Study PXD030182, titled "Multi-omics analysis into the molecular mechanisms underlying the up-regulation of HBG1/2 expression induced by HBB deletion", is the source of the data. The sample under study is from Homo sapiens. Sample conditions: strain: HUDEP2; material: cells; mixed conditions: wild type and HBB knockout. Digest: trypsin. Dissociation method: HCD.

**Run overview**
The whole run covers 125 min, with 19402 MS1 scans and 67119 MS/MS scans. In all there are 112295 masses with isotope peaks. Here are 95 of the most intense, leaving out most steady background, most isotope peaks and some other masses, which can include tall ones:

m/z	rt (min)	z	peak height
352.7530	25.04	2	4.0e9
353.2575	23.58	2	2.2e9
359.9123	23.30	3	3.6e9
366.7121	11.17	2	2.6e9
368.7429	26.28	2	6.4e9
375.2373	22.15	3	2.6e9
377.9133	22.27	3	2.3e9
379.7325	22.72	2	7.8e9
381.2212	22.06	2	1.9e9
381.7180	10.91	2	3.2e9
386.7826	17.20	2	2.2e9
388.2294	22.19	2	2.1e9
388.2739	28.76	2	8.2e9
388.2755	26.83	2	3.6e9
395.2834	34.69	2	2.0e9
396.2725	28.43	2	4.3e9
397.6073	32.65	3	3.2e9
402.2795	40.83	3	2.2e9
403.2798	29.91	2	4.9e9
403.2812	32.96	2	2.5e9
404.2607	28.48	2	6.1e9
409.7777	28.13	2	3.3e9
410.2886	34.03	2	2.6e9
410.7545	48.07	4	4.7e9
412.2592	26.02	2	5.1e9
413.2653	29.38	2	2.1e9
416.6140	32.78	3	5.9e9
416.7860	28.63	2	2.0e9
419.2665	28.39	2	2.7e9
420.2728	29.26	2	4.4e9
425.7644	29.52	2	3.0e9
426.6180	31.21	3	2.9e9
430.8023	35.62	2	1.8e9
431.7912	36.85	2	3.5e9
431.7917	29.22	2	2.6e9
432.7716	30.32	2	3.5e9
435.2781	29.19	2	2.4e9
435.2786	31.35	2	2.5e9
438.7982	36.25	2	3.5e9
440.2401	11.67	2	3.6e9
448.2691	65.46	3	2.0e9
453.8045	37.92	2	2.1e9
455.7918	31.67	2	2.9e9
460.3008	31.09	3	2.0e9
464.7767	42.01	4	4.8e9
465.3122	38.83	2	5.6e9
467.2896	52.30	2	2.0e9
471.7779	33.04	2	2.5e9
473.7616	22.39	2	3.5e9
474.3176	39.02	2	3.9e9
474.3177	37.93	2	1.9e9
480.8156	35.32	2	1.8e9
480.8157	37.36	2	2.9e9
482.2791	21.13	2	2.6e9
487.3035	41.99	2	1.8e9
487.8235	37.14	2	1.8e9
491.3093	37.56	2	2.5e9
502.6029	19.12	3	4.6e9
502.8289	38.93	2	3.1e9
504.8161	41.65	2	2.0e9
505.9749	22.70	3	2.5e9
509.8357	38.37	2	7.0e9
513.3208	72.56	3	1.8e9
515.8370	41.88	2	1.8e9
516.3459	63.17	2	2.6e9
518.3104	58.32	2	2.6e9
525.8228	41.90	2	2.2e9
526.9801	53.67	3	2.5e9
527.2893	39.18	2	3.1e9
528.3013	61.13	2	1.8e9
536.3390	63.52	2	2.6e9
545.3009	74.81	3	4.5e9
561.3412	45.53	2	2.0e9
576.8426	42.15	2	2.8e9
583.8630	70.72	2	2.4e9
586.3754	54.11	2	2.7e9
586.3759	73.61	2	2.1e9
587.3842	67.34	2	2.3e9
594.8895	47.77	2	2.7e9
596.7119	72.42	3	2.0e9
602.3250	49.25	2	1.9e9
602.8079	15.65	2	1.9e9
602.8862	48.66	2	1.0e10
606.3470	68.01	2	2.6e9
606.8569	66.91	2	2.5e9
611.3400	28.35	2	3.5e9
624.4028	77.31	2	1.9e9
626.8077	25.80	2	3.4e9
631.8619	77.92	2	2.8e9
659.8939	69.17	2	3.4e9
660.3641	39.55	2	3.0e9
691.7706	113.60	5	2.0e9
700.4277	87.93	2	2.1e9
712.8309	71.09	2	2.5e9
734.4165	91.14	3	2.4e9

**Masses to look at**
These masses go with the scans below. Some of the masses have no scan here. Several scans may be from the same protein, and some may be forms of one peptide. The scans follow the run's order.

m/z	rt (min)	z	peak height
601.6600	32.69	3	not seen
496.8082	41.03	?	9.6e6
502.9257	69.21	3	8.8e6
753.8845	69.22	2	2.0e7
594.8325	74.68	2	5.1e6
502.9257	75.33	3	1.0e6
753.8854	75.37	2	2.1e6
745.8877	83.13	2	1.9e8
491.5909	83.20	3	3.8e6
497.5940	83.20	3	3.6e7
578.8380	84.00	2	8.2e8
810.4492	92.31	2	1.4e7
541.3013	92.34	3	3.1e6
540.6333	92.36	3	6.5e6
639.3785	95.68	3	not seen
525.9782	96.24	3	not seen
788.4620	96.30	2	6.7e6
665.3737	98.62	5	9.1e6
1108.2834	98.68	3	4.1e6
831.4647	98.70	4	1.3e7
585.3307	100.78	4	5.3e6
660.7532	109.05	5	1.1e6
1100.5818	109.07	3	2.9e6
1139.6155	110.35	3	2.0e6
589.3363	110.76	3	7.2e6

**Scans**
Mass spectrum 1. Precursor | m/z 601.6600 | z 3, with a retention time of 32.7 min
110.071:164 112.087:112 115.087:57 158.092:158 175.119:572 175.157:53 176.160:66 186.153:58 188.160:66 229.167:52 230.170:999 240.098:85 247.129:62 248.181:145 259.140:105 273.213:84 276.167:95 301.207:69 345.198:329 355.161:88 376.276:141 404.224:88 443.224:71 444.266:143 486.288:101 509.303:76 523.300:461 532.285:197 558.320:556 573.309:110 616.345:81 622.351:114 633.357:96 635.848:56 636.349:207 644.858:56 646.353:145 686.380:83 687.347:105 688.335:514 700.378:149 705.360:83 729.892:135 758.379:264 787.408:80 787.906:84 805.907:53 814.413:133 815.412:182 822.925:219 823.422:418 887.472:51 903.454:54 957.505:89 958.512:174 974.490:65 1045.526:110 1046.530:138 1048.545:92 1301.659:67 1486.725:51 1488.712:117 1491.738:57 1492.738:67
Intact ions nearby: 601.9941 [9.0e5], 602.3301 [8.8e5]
Suggested sequence: (tmt)-DVEDK(tmt)PEQQTR
Match probability: 0.99
Ion assignments: 112.09 is R-NH3 immonium; 158.09 is y1-NH3; 175.12 is y1; 230.17 is intact tag; 259.14 is y2-NH3; 276.17 is y2; 345.20 is b1; 355.16 is int. PEQ; 404.22 is y3; 444.27 is b2; 523.30 is b5++; 532.29 is y4; 558.32 is y7++; 573.31 is b3; 636.35 is b7++; 688.34 is b4; 700.38 is b8++; 729.89 is y10++; 758.38 is y6

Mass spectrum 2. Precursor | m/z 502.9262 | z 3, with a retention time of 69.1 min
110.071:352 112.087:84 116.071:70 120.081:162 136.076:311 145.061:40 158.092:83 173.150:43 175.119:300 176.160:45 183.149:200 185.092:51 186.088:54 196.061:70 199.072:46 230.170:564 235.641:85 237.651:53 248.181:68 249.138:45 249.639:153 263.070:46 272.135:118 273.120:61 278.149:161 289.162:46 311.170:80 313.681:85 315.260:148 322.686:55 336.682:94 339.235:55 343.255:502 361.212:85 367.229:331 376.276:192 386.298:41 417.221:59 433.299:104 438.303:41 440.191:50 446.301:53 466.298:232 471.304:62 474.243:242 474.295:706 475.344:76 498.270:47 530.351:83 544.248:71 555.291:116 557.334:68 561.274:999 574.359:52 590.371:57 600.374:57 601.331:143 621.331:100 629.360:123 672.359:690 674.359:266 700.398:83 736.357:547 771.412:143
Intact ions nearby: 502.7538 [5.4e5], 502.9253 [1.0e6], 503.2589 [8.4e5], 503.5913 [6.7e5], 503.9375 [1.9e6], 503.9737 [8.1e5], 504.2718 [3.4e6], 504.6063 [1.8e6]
Suggested sequence: (tmt)-LMM(ox)DPLSGQNR
Match probability: 0.99
Ion assignments: 112.09 is R-NH3 immonium; 145.06 is int. SG; 158.09 is y1-NH3; 175.12 is y1; 186.09 is int. GQ; 230.17 is intact tag; 263.07 is int. M(ox)D; 272.14 is y2-NH3; 273.12 is int. SGQ; 289.16 is y2; 315.26 is a1; 343.26 is b1; 417.22 is y3; 446.30 is a2; 474.24 is y4; 474.30 is b2; 544.25 is y5-NH3; 557.33 is b3-CH4SO; 561.27 is y5; 621.33 is b3; 672.36 is b4-CH4SO; 674.36 is y6; 736.36 is b4; 771.41 is y7

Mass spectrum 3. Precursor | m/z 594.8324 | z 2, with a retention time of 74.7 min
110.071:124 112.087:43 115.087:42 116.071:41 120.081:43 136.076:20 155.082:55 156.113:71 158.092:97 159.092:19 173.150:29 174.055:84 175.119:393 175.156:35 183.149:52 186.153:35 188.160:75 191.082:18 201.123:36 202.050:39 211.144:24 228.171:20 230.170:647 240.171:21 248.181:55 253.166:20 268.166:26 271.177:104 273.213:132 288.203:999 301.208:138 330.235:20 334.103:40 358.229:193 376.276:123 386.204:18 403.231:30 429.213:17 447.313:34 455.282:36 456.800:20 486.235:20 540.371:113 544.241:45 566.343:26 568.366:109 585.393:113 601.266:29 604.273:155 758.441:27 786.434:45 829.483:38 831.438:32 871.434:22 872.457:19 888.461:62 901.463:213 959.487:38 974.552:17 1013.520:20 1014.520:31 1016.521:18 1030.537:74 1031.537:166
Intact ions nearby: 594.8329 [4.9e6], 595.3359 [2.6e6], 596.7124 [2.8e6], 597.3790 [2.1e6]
Suggested sequence: (tmt)-AGPIW(diox)DLR
Match probability: 0.90
Ion assignments: 112.09 is R-NH3 immonium; 155.08 is int. GP; 158.09 is y1-NH3; 159.09 is W immonium; 175.12 is y1; 183.15 is int. PI-CO; 211.14 is int. PI; 230.17 is intact tag; 268.17 is int. GPI; 271.18 is y2-NH3; 273.21 is a1; 288.20 is y2; 301.21 is b1; 330.24 is a2; 334.10 is int. W(diox)D; 358.23 is b2; 386.20 is y3-NH3; 403.23 is y3; 429.21 is int. PIW(diox); 455.28 is b3; 486.24 is int. GPIW(diox); 540.37 is a4; 544.24 is int. PIW(diox)D; 568.37 is b4; 604.27 is y4-NH3; 758.44 is a5; 786.43 is b5; 831.44 is y6; 871.43 is y7-NH3; 888.46 is y7; 901.46 is b6

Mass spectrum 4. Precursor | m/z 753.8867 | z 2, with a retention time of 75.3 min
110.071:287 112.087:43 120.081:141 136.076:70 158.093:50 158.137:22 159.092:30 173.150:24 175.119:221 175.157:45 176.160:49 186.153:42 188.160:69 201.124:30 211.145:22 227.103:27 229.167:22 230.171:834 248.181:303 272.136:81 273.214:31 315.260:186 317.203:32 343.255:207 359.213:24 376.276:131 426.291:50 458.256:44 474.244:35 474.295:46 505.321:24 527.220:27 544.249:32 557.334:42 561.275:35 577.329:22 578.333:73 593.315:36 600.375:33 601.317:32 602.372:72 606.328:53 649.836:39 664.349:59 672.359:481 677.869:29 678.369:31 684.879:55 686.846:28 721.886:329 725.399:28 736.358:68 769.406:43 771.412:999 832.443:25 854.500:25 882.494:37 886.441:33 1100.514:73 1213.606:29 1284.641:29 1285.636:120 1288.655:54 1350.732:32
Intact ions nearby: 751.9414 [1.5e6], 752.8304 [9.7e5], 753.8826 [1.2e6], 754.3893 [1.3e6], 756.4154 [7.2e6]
The same neutral mass as scan 2, at another charge, but 6 min later. The peaks in common include scan 2's b1, b2, b4, y1, y4, y5 and y7.
Suggested sequence: (tmt)-LMM(ox)DPLSGQNR
Match probability: 0.98
Ion assignments: 112.09 is R-NH3 immonium; 158.09 is y1-NH3; 175.12 is y1; 230.17 is intact tag; 272.14 is y2-NH3; 315.26 is a1; 343.26 is b1; 474.24 is y4; 474.30 is b2; 544.25 is y5-NH3; 557.33 is b3-CH4SO; 561.28 is y5; 672.36 is b4-CH4SO; 721.89 is parent-CH4SO++; 736.36 is b4; 771.41 is y7; 882.49 is b6-CH4SO; 886.44 is y8; 1100.51 is y10-CH4SO

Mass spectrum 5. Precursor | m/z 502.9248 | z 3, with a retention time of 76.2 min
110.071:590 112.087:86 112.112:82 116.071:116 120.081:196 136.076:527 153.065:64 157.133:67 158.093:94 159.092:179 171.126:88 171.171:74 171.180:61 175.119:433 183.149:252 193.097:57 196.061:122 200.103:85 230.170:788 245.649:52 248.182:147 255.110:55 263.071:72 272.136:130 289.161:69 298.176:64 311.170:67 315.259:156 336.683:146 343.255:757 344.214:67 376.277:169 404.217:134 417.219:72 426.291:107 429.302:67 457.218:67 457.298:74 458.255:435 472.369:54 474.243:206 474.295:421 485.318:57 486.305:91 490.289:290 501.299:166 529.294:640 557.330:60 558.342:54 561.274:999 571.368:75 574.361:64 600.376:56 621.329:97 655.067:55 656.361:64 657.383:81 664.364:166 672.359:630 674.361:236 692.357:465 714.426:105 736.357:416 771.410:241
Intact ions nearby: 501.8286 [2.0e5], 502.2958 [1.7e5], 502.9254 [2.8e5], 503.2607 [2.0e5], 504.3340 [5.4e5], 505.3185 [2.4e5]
Same precursor as scan 2, but 7 min later. A modification may sit on another residue here, which would move the fragments between the two sites. The peaks in common include scan 2's b4, y1, y2, y3, y4, y5, y6 and y7.
Suggested sequence: (tmt)-LM(ox)MDPLSGQNR
Match probability: 0.60
Also possible: (tmt)-LMM(ox)DPLSGQNR, 0.35
These differ only in where the modification sits.
Ion assignments under the best match: 112.09 is R-NH3 immonium; 158.09 is y1-NH3; 175.12 is y1; 230.17 is intact tag; 272.14 is y2-NH3; 289.16 is y2; 298.18 is int. PLS; 315.26 is a1; 343.26 is b1; 417.22 is y3; 426.29 is b2-CH4SO; 457.22 is y4-NH3; 474.24 is y4; 490.29 is b2; 557.33 is b3-CH4SO; 561.27 is y5; 621.33 is b3; 672.36 is b4-CH4SO; 674.36 is y6; 736.36 is b4; 771.41 is y7

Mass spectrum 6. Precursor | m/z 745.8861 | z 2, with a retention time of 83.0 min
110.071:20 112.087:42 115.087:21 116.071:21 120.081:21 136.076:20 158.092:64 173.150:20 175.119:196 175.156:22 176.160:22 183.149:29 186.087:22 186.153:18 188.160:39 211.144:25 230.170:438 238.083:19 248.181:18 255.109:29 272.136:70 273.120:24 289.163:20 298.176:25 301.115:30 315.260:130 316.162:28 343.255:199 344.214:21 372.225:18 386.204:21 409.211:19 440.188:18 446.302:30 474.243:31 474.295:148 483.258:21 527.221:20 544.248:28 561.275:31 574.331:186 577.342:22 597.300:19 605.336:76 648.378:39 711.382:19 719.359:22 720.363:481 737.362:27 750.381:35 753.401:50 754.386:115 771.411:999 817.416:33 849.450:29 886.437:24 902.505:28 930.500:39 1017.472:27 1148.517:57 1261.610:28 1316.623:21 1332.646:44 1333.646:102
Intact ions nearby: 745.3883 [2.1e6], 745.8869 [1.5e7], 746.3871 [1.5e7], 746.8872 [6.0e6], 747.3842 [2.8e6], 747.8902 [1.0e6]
Compared with scan 2, the neutral mass is about 16.00 Da lighter. The peaks in common include that scan's b1, b2, y1, y2, y4, y5 and y7. Moved by the same mass: scan 2's b3 to 605.34, b4 to 720.36.
Suggested sequence: (tmt)-LMMDPLSGQNR
Match probability: 0.99
Ion assignments: 112.09 is R-NH3 immonium; 158.09 is y1-NH3; 175.12 is y1; 183.15 is int. PL-CO; 186.09 is int. GQ; 211.14 is int. PL; 230.17 is intact tag; 255.11 is int. SGQ-H2O; 272.14 is y2-NH3; 273.12 is int. SGQ; 289.16 is y2; 298.18 is int. PLS; 315.26 is a1; 343.26 is b1; 386.20 is int. LSGQ; 446.30 is a2; 474.24 is y4; 474.30 is b2; 483.26 is int. PLSGQ; 544.25 is y5-NH3; 561.28 is y5; 577.34 is a3; 597.30 is int. PLSGQN; 605.34 is b3; 720.36 is b4; 753.40 is y7-H2O; 754.39 is y7-NH3; 771.41 is y7; 817.42 is b5; 886.44 is y8; 902.51 is a6; 930.50 is b6; 1017.47 is y9; 1148.52 is y10

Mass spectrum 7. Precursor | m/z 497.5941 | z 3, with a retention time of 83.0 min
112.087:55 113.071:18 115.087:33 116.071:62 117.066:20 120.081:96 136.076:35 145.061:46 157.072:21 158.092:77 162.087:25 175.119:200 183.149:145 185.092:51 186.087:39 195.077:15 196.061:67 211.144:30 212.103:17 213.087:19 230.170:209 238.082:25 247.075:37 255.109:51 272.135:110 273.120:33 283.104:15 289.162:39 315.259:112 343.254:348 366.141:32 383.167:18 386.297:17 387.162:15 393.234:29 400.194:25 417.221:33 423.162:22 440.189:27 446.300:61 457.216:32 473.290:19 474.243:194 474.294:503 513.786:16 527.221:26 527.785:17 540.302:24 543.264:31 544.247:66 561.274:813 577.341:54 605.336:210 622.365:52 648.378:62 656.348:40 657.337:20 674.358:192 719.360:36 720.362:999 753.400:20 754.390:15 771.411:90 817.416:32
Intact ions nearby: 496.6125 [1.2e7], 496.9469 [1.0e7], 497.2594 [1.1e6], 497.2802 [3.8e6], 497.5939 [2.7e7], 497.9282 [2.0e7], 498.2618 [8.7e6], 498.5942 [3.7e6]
The same neutral mass as scan 6, in a different charge state and at about the same time. The peaks in common include scan 6's b3, b4, b5, y1, y2, y4, y5 and y7.
Suggested sequence: (tmt)-LMMDPLSGQNR
Match probability: 0.99
Ion assignments: 112.09 is R-NH3 immonium; 117.07 is int. SG-CO; 145.06 is int. SG; 158.09 is y1-NH3; 175.12 is y1; 183.15 is int. PL-CO; 185.09 is int. DP-CO; 186.09 is int. GQ; 211.14 is int. PL; 213.09 is int. DP; 230.17 is intact tag; 247.08 is int. MD; 255.11 is int. SGQ-H2O; 272.14 is y2-NH3; 273.12 is int. SGQ; 289.16 is y2; 315.26 is a1; 343.25 is b1; 387.16 is int. SGQN; 400.19 is y3-NH3; 417.22 is y3; 446.30 is a2; 457.22 is y4-NH3; 474.24 is y4; 474.29 is b2; 543.26 is y5-H2O; 544.25 is y5-NH3; 561.27 is y5; 577.34 is a3; 605.34 is b3; 656.35 is y6-H2O; 657.34 is y6-NH3; 674.36 is y6; 720.36 is b4; 753.40 is y7-H2O; 754.39 is y7-NH3; 771.41 is y7; 817.42 is b5

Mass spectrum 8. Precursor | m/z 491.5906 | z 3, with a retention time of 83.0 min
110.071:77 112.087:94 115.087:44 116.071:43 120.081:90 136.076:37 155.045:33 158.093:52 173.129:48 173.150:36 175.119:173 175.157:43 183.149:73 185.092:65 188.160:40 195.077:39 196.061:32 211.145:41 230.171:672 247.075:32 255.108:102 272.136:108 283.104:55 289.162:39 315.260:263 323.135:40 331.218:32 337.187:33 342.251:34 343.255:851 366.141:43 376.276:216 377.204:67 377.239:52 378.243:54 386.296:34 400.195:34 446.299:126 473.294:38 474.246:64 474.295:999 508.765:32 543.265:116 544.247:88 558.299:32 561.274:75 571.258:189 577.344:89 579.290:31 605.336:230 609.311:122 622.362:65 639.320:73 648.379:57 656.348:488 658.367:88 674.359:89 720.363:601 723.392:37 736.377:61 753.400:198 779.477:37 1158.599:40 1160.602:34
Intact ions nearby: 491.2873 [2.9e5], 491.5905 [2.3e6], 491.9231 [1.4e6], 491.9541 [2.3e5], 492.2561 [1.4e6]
Suggested sequence: none found

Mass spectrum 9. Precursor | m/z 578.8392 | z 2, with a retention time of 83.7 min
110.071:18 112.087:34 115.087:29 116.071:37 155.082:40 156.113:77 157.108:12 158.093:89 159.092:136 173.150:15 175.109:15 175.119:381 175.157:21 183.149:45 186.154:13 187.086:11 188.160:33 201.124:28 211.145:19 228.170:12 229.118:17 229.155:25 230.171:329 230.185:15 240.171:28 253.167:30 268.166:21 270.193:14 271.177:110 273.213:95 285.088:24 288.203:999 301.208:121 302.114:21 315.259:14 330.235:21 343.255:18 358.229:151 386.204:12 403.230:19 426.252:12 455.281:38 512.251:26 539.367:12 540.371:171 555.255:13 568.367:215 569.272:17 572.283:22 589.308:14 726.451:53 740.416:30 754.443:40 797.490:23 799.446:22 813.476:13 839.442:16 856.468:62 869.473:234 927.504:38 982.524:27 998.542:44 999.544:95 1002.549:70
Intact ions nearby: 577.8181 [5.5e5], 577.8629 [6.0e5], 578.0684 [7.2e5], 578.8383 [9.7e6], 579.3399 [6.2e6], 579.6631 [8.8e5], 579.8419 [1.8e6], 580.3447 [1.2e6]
Relative to scan 3, the neutral mass is about 31.99 Da lighter. Recurring here: that scan's b1, b2, b3, b4, y1, y2 and y3. Shifted by that mass: scan 3's b5 to 754.44, b6 to 869.47, y6 to 799.45, y7 to 856.47.
Suggested sequence: (tmt)-AGPIWDLR
Match probability: 0.99
Ion assignments: 112.09 is R-NH3 immonium; 155.08 is int. GP; 157.11 is y1-H2O; 158.09 is y1-NH3; 159.09 is W immonium; 175.12 is y1; 183.15 is int. PI-CO; 201.12 is int. DL-CO; 211.15 is int. PI; 229.12 is int. DL; 230.17 is intact tag; 268.17 is int. GPI; 270.19 is y2-H2O; 271.18 is y2-NH3; 273.21 is a1; 288.20 is y2; 301.21 is b1; 302.11 is int. WD; 330.24 is a2; 358.23 is b2; 386.20 is y3-NH3; 403.23 is y3; 455.28 is b3; 512.25 is int. PIWD; 540.37 is a4; 568.37 is b4; 572.28 is y4-NH3; 589.31 is y4; 726.45 is a5; 754.44 is b5; 799.45 is y6; 839.44 is y7-NH3; 856.47 is y7; 869.47 is b6

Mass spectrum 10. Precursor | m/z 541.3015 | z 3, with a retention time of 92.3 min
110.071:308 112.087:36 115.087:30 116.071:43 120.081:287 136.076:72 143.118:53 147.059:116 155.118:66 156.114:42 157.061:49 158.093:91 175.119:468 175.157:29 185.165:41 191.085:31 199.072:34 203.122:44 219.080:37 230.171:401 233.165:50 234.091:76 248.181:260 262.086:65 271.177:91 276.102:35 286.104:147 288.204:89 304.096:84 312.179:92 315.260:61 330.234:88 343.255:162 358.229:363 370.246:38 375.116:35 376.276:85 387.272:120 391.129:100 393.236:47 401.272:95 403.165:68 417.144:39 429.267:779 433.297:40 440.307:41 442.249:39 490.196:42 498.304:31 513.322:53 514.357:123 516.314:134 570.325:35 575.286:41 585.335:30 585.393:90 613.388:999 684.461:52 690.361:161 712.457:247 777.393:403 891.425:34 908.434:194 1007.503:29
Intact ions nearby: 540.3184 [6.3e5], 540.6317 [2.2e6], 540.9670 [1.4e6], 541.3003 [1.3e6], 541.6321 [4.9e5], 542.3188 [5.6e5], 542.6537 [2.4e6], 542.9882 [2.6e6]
Suggested sequence: [+229.1629]-QALAVMSC[+71.0371]EVLR at M+2
Match probability: 0.90
Ion assignments: 112.09 is R-NH3 immonium; 158.09 is y1-NH3; 175.12 is y1; 191.09 is int. MS-CO; 219.08 is int. MS; 230.17 is intact tag; 234.09 is int. SC[+71.0371]-CO; 262.09 is int. SC[+71.0371]; 271.18 is y2-NH3; 276.10 is int. C[+71.0371]E-CO; 288.20 is y2; 304.10 is int. C[+71.0371]E; 330.23 is a1; 358.23 is b1; 370.25 is y3-NH3; 387.27 is y3; 391.13 is int. SC[+71.0371]E; 401.27 is a2; 403.17 is int. C[+71.0371]EV; 429.27 is b2; 490.20 is int. SC[+71.0371]EV; 498.30 is y4-H2O; 514.36 is a3; 516.31 is y4; 585.39 is a4; 613.39 is b4; 684.46 is a5; 690.36 is y5; 712.46 is b5; 777.39 is y6; 908.43 is y7; 1007.50 is y8

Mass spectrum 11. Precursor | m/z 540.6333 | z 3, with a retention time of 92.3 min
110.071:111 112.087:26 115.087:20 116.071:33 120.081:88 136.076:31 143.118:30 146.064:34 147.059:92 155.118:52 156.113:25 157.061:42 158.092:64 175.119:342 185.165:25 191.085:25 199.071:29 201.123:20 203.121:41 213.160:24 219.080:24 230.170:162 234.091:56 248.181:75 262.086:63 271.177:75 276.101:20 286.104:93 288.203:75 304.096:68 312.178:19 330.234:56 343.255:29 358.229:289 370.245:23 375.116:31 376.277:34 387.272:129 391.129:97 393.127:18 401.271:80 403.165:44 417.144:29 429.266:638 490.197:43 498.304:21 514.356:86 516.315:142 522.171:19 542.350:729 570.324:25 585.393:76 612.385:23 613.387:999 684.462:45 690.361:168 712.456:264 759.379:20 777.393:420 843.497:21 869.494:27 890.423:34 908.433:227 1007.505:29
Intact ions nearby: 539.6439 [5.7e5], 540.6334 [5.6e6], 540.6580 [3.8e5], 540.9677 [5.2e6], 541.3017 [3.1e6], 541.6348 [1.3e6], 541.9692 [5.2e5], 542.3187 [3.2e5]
Suggested sequence: [+229.1629]-QALAVMSC[+71.0371]EVLR
Match probability: 0.90
Ion assignments: 112.09 is R-NH3 immonium; 158.09 is y1-NH3; 175.12 is y1; 185.17 is int. VL-CO; 191.09 is int. MS-CO; 213.16 is int. VL; 219.08 is int. MS; 230.17 is intact tag; 234.09 is int. SC[+71.0371]-CO; 262.09 is int. SC[+71.0371]; 271.18 is y2-NH3; 276.10 is int. C[+71.0371]E-CO; 288.20 is y2; 304.10 is int. C[+71.0371]E; 330.23 is a1; 358.23 is b1; 370.25 is y3-NH3; 375.12 is int. MSC[+71.0371]-H2O; 387.27 is y3; 391.13 is int. SC[+71.0371]E; 393.13 is int. MSC[+71.0371]; 401.27 is a2; 403.17 is int. C[+71.0371]EV; 429.27 is b2; 490.20 is int. SC[+71.0371]EV; 498.30 is y4-H2O; 514.36 is a3; 516.32 is y4; 522.17 is int. MSC[+71.0371]E; 542.35 is b3; 585.39 is a4; 613.39 is b4; 684.46 is a5; 690.36 is y5; 712.46 is b5; 759.38 is y6-H2O; 777.39 is y6; 843.50 is b6; 890.42 is y7-H2O; 908.43 is y7; 1007.51 is y8

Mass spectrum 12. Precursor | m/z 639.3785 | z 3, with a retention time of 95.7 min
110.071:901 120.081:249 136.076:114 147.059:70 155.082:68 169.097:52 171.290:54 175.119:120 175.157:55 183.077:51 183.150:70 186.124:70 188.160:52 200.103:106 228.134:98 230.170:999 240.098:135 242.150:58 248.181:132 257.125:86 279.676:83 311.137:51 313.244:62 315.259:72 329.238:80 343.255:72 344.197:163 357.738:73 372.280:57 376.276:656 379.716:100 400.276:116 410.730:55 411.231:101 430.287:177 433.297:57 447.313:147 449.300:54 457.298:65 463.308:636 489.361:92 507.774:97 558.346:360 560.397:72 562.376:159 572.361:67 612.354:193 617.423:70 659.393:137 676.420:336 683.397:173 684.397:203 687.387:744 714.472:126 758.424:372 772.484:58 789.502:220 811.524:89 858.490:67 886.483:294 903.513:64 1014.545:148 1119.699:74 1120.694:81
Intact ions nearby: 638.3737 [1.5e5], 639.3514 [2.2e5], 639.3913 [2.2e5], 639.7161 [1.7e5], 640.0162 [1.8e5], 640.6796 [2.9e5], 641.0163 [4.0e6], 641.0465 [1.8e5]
Suggested sequence: (tmt)-SLQEAQQILNVSK(tmt)
Match probability: 0.99
Ion assignments: 200.10 is int. AQ; 228.13 is int. LN; 230.17 is intact tag; 242.15 is int. LQ; 257.13 is int. QQ; 376.28 is y1; 430.29 is b2; 463.31 is y2; 558.35 is b3; 562.38 is y3; 659.39 is y4-NH3; 676.42 is y4; 687.39 is b4; 758.42 is b5; 772.48 is y5-NH3; 789.50 is y5; 858.49 is a6; 886.48 is b6; 1014.55 is b7

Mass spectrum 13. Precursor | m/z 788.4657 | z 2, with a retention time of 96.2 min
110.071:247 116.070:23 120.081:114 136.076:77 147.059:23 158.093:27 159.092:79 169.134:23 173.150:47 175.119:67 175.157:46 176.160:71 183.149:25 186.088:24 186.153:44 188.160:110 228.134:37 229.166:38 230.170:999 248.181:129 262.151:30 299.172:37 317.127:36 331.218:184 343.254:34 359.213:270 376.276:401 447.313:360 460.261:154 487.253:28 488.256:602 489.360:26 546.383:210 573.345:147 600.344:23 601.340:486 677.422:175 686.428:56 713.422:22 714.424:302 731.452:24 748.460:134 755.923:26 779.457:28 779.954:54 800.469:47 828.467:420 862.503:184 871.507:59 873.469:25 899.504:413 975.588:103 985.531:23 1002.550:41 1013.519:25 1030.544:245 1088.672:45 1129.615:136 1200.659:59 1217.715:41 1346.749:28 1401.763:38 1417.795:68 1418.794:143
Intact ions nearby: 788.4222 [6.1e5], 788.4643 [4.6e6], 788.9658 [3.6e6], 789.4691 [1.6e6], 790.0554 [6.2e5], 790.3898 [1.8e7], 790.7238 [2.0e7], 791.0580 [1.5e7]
Suggested sequence: (tmt)-EELLNAMVAK(tmt)
Match probability: 0.99
Ion assignments: 158.09 is int. NA-CO; 186.09 is int. NA; 228.13 is int. LN; 230.17 is intact tag; 299.17 is int. LNA; 317.13 is int. NAM; 331.22 is a1; 359.21 is b1; 376.28 is y1; 447.31 is y2; 460.26 is a2; 488.26 is b2; 546.38 is y3; 573.35 is a3; 601.34 is b3; 677.42 is y4; 686.43 is a4; 714.42 is b4; 748.46 is y5; 779.46 is parent-H2O++; 779.95 is parent-NH3++; 800.47 is a5; 828.47 is b5; 862.50 is y6; 871.51 is a6; 899.50 is b6; 975.59 is y7; 1002.55 is a7; 1013.52 is b7-NH3; 1030.54 is b7; 1088.67 is y8; 1129.62 is b8; 1200.66 is b9; 1217.72 is y9

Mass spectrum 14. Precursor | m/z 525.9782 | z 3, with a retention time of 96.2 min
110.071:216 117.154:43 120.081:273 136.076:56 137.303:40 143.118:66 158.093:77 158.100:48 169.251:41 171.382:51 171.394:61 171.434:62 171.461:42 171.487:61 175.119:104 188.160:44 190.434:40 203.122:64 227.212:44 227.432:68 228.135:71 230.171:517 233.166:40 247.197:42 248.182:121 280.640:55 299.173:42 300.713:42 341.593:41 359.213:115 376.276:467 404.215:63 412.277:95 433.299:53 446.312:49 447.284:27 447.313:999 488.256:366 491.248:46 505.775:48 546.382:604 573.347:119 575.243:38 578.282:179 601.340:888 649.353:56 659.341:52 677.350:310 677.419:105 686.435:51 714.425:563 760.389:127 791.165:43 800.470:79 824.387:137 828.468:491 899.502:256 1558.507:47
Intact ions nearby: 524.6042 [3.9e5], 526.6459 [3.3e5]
The same neutral mass as scan 13, in a different charge state and at about the same time. The peaks in common include that scan's b3, b4, b5, b6, y1, y2, y3 and y4.
Suggested sequence: (tmt)-EELLNAMVAK(tmt)
Match probability: 0.99
Ion assignments: 228.14 is int. LN; 230.17 is intact tag; 299.17 is int. LNA; 359.21 is b1; 376.28 is y1; 447.31 is y2; 488.26 is b2; 546.38 is y3; 573.35 is a3; 601.34 is b3; 677.42 is y4; 714.43 is b4; 800.47 is a5; 828.47 is b5; 899.50 is b6

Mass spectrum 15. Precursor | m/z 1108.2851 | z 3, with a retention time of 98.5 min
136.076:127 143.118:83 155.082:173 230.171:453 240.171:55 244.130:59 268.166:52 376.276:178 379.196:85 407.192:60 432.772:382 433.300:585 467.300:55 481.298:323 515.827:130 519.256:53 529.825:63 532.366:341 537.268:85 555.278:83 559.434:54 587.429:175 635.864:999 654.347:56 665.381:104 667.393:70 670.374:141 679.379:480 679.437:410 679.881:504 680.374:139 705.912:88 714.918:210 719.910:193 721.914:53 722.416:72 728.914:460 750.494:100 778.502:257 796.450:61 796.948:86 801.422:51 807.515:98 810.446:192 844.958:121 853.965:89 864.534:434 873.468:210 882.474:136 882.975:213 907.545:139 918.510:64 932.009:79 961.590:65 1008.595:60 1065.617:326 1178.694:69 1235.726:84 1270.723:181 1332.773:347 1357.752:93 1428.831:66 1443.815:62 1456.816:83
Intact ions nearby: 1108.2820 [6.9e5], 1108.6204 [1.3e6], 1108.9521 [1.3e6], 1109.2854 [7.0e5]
Suggested sequence: (tmt)-K(tmt)YGGPPPDSVYSGVQPGIGTEVFVGK(tmt)
Match probability: 0.99
Ion assignments: 136.08 is Y immonium; 155.08 is int. GP; 230.17 is intact tag; 244.13 is int. SGV; 268.17 is int. PGI; 376.28 is y1; 407.19 is int. PPPD; 432.77 is b4++; 433.30 is y2; 481.30 is b5++; 529.83 is b6++; 532.37 is y3; 555.28 is int. PGIGTE; 559.43 is a1; 587.43 is b1; 635.86 is b8++; 670.37 is b9-H2O++; 679.38 is b9++; 679.44 is y4; 679.88 is b9++ isotope; 719.91 is b10-H2O++; 721.91 is y12-H2O++; 722.42 is y12-H2O++ isotope; 728.91 is b10++; 750.49 is b2; 778.50 is y5; 807.52 is b3; 810.45 is b11++; 844.96 is b12-H2O++; 853.97 is b12++; 864.53 is b4; 873.47 is b13-H2O++; 882.47 is b13++; 882.98 is b13++ isotope; 907.55 is y6; 932.01 is b14++; 961.59 is b5; 1008.60 is y7; 1065.62 is y8; 1178.69 is y9; 1235.73 is y10; 1270.72 is b8; 1332.77 is y11; 1357.75 is b9; 1428.83 is a10; 1443.82 is y12-NH3; 1456.82 is b10

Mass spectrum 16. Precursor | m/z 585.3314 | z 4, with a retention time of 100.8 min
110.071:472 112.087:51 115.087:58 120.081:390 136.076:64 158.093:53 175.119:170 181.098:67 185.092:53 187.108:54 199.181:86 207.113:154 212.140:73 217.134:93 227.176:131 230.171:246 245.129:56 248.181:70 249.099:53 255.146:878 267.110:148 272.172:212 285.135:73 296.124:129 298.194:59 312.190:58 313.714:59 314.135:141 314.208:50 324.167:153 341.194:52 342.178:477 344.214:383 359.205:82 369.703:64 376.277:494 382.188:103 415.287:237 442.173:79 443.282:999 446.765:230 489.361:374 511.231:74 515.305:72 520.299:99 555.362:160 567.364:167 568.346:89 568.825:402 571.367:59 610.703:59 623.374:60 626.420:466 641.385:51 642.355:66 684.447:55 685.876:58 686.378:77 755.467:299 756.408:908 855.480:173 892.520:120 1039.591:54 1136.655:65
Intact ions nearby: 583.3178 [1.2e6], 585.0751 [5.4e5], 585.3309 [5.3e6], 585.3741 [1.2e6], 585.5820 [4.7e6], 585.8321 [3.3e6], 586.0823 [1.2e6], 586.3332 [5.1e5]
Suggested sequence: (tmt)-NVPTDVLSFPFHEHLK(tmt)
Match probability: 0.99
Ion assignments: 110.07 is H immonium; 120.08 is F immonium; 217.13 is int. FP-CO; 230.17 is intact tag; 245.13 is int. FP; 249.10 is int. HE-H2O; 267.11 is int. HE; 285.14 is int. FH; 296.12 is int. PTD-H2O; 313.71 is y3++; 314.14 is int. PTD; 344.21 is b1; 376.28 is y1; 382.19 is int. PFH; 415.29 is a2; 443.28 is b2; 446.77 is y5++; 489.36 is y2; 511.23 is int. PFHE; 520.30 is y6++; 568.83 is y7++; 623.37 is b4-H2O; 626.42 is y3; 641.39 is b4; 642.36 is y8++; 685.88 is y9++; 686.38 is y9++ isotope; 755.47 is y4; 756.41 is b5; 855.48 is b6; 892.52 is y5; 1039.59 is y6

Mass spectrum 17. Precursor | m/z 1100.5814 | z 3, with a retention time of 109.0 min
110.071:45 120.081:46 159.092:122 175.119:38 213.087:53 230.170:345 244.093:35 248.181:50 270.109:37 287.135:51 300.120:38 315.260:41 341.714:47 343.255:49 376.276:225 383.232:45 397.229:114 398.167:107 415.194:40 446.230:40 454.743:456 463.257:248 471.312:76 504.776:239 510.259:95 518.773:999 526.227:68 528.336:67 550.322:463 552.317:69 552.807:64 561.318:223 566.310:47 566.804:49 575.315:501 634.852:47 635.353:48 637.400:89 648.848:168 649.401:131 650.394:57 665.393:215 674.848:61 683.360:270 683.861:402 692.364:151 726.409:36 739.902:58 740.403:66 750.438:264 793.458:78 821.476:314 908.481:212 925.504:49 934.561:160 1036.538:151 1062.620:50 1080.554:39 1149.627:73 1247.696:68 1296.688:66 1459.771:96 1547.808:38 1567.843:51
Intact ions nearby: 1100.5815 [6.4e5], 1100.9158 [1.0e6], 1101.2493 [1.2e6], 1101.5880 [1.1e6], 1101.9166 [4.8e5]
Suggested sequence: [+229.1629]-LQGHQDQIFSLAWSPDGQQLATVC[+71.0371]K[+229.1629]
Match probability: 0.90
Ion assignments: 110.07 is H immonium; 120.08 is F immonium; 159.09 is W immonium; 213.09 is int. PD; 230.17 is intact tag; 244.09 is int. QD; 270.11 is int. PDG; 300.12 is int. SPD; 315.26 is a1; 343.26 is b1; 376.28 is y1; 397.23 is b5++; 398.17 is int. PDGQ; 446.23 is b6-NH3++; 454.74 is b6++; 471.31 is b2; 510.26 is b7-NH3++; 518.77 is b7++; 526.23 is int. PDGQQ; 528.34 is b3; 550.32 is y2; 566.31 is b8-H2O++; 566.80 is b8-NH3++; 575.32 is b8++; 637.40 is a4; 648.85 is b9++; 665.39 is b4; 683.36 is b10-H2O++; 683.86 is b10-H2O++ isotope; 692.36 is b10++; 739.90 is b11-H2O++; 740.40 is b11-H2O++ isotope; 750.44 is y4; 793.46 is b5; 821.48 is y5; 908.48 is b6; 934.56 is y6; 1036.54 is b7; 1062.62 is y7; 1149.63 is b8; 1247.70 is y9; 1296.69 is b9; 1459.77 is y11; 1567.84 is b12

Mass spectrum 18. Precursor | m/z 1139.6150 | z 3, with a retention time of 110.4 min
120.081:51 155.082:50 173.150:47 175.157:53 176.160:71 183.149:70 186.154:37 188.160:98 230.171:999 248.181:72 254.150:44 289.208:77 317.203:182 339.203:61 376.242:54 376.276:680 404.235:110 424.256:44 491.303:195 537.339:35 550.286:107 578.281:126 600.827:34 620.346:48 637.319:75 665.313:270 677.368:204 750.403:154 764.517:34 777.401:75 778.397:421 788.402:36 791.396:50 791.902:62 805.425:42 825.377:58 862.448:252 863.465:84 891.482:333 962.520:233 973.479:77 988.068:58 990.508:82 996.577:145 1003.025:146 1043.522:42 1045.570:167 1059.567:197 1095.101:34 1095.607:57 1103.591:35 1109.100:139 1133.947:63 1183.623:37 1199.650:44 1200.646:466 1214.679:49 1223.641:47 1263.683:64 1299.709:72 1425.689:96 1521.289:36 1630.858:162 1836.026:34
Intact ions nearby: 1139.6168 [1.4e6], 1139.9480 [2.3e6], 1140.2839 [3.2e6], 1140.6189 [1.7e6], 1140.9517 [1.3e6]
Suggested sequence: [+229.1629]-SSC[+71.0371]SLIAFNSDRPGVLGIVPLQGQGEDK[+229.1629]
Match probability: 0.90
Ion assignments: 120.08 is F immonium; 155.08 is int. PG; 230.17 is intact tag; 254.15 is int. PGV; 289.21 is a1; 317.20 is b1; 339.20 is int. PLQ; 376.24 is a2; 376.28 is y1; 404.24 is b2; 424.26 is int. PGVLG; 491.30 is y2; 537.34 is int. PGVLGI; 550.29 is a3; 578.28 is b3; 600.83 is y9++; 620.35 is y3; 637.32 is a4; 665.31 is b4; 677.37 is y4; 750.40 is a5; 778.40 is b5; 788.40 is y5-NH3; 791.40 is b12++; 791.90 is b12++ isotope; 805.43 is y5; 862.45 is y6; 891.48 is b6; 962.52 is b7; 973.48 is y7-NH3; 988.07 is y17-NH3++; 990.51 is y7; 996.58 is y17++; 1003.03 is b17++; 1045.57 is y18-NH3++; 1059.57 is b18++; 1103.59 is y8; 1109.10 is b19++; 1133.95 is parent-NH3+++; 1183.62 is y9-NH3; 1200.65 is y9; 1223.64 is b9; 1263.68 is y22++; 1299.71 is y10; 1425.69 is b11; 1521.29 is b27++

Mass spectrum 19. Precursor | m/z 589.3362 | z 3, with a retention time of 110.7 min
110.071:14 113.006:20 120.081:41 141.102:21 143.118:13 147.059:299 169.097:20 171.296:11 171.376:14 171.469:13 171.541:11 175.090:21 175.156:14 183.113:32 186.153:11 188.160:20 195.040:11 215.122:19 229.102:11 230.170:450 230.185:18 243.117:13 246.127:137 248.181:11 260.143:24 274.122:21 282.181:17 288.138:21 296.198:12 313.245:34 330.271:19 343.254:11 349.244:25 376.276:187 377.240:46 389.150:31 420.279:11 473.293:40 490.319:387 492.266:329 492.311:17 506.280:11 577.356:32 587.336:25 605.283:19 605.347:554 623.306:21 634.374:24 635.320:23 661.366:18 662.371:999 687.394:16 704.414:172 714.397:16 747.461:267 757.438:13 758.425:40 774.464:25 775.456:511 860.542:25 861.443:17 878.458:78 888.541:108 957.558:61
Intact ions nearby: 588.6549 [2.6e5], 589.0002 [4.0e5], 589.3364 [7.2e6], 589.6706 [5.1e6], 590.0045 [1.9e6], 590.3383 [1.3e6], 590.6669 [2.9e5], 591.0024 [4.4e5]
Suggested sequence: [+229.1629]-FDLGIIC[+71.0371]VDNK[+229.1629]
Match probability: 0.90
Ion assignments: 120.08 is F immonium; 230.17 is intact tag; 246.13 is int. C[+71.0371]V-CO; 260.14 is int. IC[+71.0371]-CO; 274.12 is int. C[+71.0371]V; 288.14 is int. IC[+71.0371]; 349.24 is a1; 376.28 is y1; 377.24 is b1; 389.15 is int. C[+71.0371]VD; 473.29 is y2-NH3; 490.32 is y2; 492.27 is b2; 577.36 is a3; 587.34 is b3-H2O; 605.35 is b3; 634.37 is a4; 662.37 is b4; 687.39 is y4-NH3; 704.41 is y4; 747.46 is a5; 757.44 is b5-H2O; 775.46 is b5; 860.54 is a6; 878.46 is y5; 888.54 is b6

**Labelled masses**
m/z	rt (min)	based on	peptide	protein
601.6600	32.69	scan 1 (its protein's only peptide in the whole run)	(tmt)-DVEDK(tmt)PEQQTR	CCSAP (rests on one peptide)
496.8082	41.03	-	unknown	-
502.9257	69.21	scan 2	(tmt)-LMM(ox)DPLSGQNR	HNRNPR
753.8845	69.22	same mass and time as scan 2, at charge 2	(tmt)-LMM(ox)DPLSGQNR	HNRNPR
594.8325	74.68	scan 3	(tmt)-AGPIW(diox)DLR	HNRNPR (or a close relative)
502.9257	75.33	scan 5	(tmt)-LM(ox)MDPLSGQNR (site uncertain)	HNRNPR
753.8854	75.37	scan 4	(tmt)-LMM(ox)DPLSGQNR	HNRNPR
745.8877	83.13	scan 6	(tmt)-LMMDPLSGQNR	HNRNPR
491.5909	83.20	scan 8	unknown	-
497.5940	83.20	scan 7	(tmt)-LMMDPLSGQNR	HNRNPR
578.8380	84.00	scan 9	(tmt)-AGPIWDLR	HNRNPR (or a close relative)
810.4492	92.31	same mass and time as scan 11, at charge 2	[+229.1629]-QALAVMSC[+71.0371]EVLR	CORO7 (or a close relative)
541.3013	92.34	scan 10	[+229.1629]-QALAVMSC[+71.0371]EVLR at M+2	CORO7 (or a close relative)
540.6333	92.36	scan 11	[+229.1629]-QALAVMSC[+71.0371]EVLR	CORO7 (or a close relative)
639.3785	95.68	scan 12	(tmt)-SLQEAQQILNVSK(tmt)	CORO7 (or a close relative)
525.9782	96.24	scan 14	(tmt)-EELLNAMVAK(tmt)	CORO7 (or a close relative)
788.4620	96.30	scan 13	(tmt)-EELLNAMVAK(tmt)	CORO7 (or a close relative)
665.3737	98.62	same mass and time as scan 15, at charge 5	(tmt)-K(tmt)YGGPPPDSVYSGVQPGIGTEVFVGK(tmt)	HNRNPR
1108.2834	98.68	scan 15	(tmt)-K(tmt)YGGPPPDSVYSGVQPGIGTEVFVGK(tmt)	HNRNPR
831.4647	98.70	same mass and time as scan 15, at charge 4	(tmt)-K(tmt)YGGPPPDSVYSGVQPGIGTEVFVGK(tmt)	HNRNPR
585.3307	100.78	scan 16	(tmt)-NVPTDVLSFPFHEHLK(tmt)	YBEY
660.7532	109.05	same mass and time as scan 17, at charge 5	[+229.1629]-LQGHQDQIFSLAWSPDGQQLATVC[+71.0371]K[+229.1629]	CORO7 (or a close relative)
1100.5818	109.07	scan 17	[+229.1629]-LQGHQDQIFSLAWSPDGQQLATVC[+71.0371]K[+229.1629]	CORO7 (or a close relative)
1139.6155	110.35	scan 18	[+229.1629]-SSC[+71.0371]SLIAFNSDRPGVLGIVPLQGQGEDK[+229.1629]	CORO7 (or a close relative)
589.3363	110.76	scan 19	[+229.1629]-FDLGIIC[+71.0371]VDNK[+229.1629]	YBEY

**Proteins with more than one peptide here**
- Scans 2, 3, 4, 5, 6, 7, 9 and 15: 3 peptides of Heterogeneous nuclear ribonucleoprotein R (HNRNPR, O43390). These scans cover residues 146-171 and 188-206 of its 633 residues. 1 of the peptides could also come from a close relative.
- Scans 10, 11, 12, 13, 14, 17 and 18: 5 peptides of Isoform 3 of Coronin-7 (CORO7, P57737-3). These scans cover residues 40-67, 318-329, 633-657, 894-903 and 978-990 of its 1048 residues. Each could also come from a close relative.
- Scans 16 and 19: 2 peptides of Endoribonuclease YbeY (YBEY, P58557). These scans cover residues 35-45 and 58-73 of its 167 residues.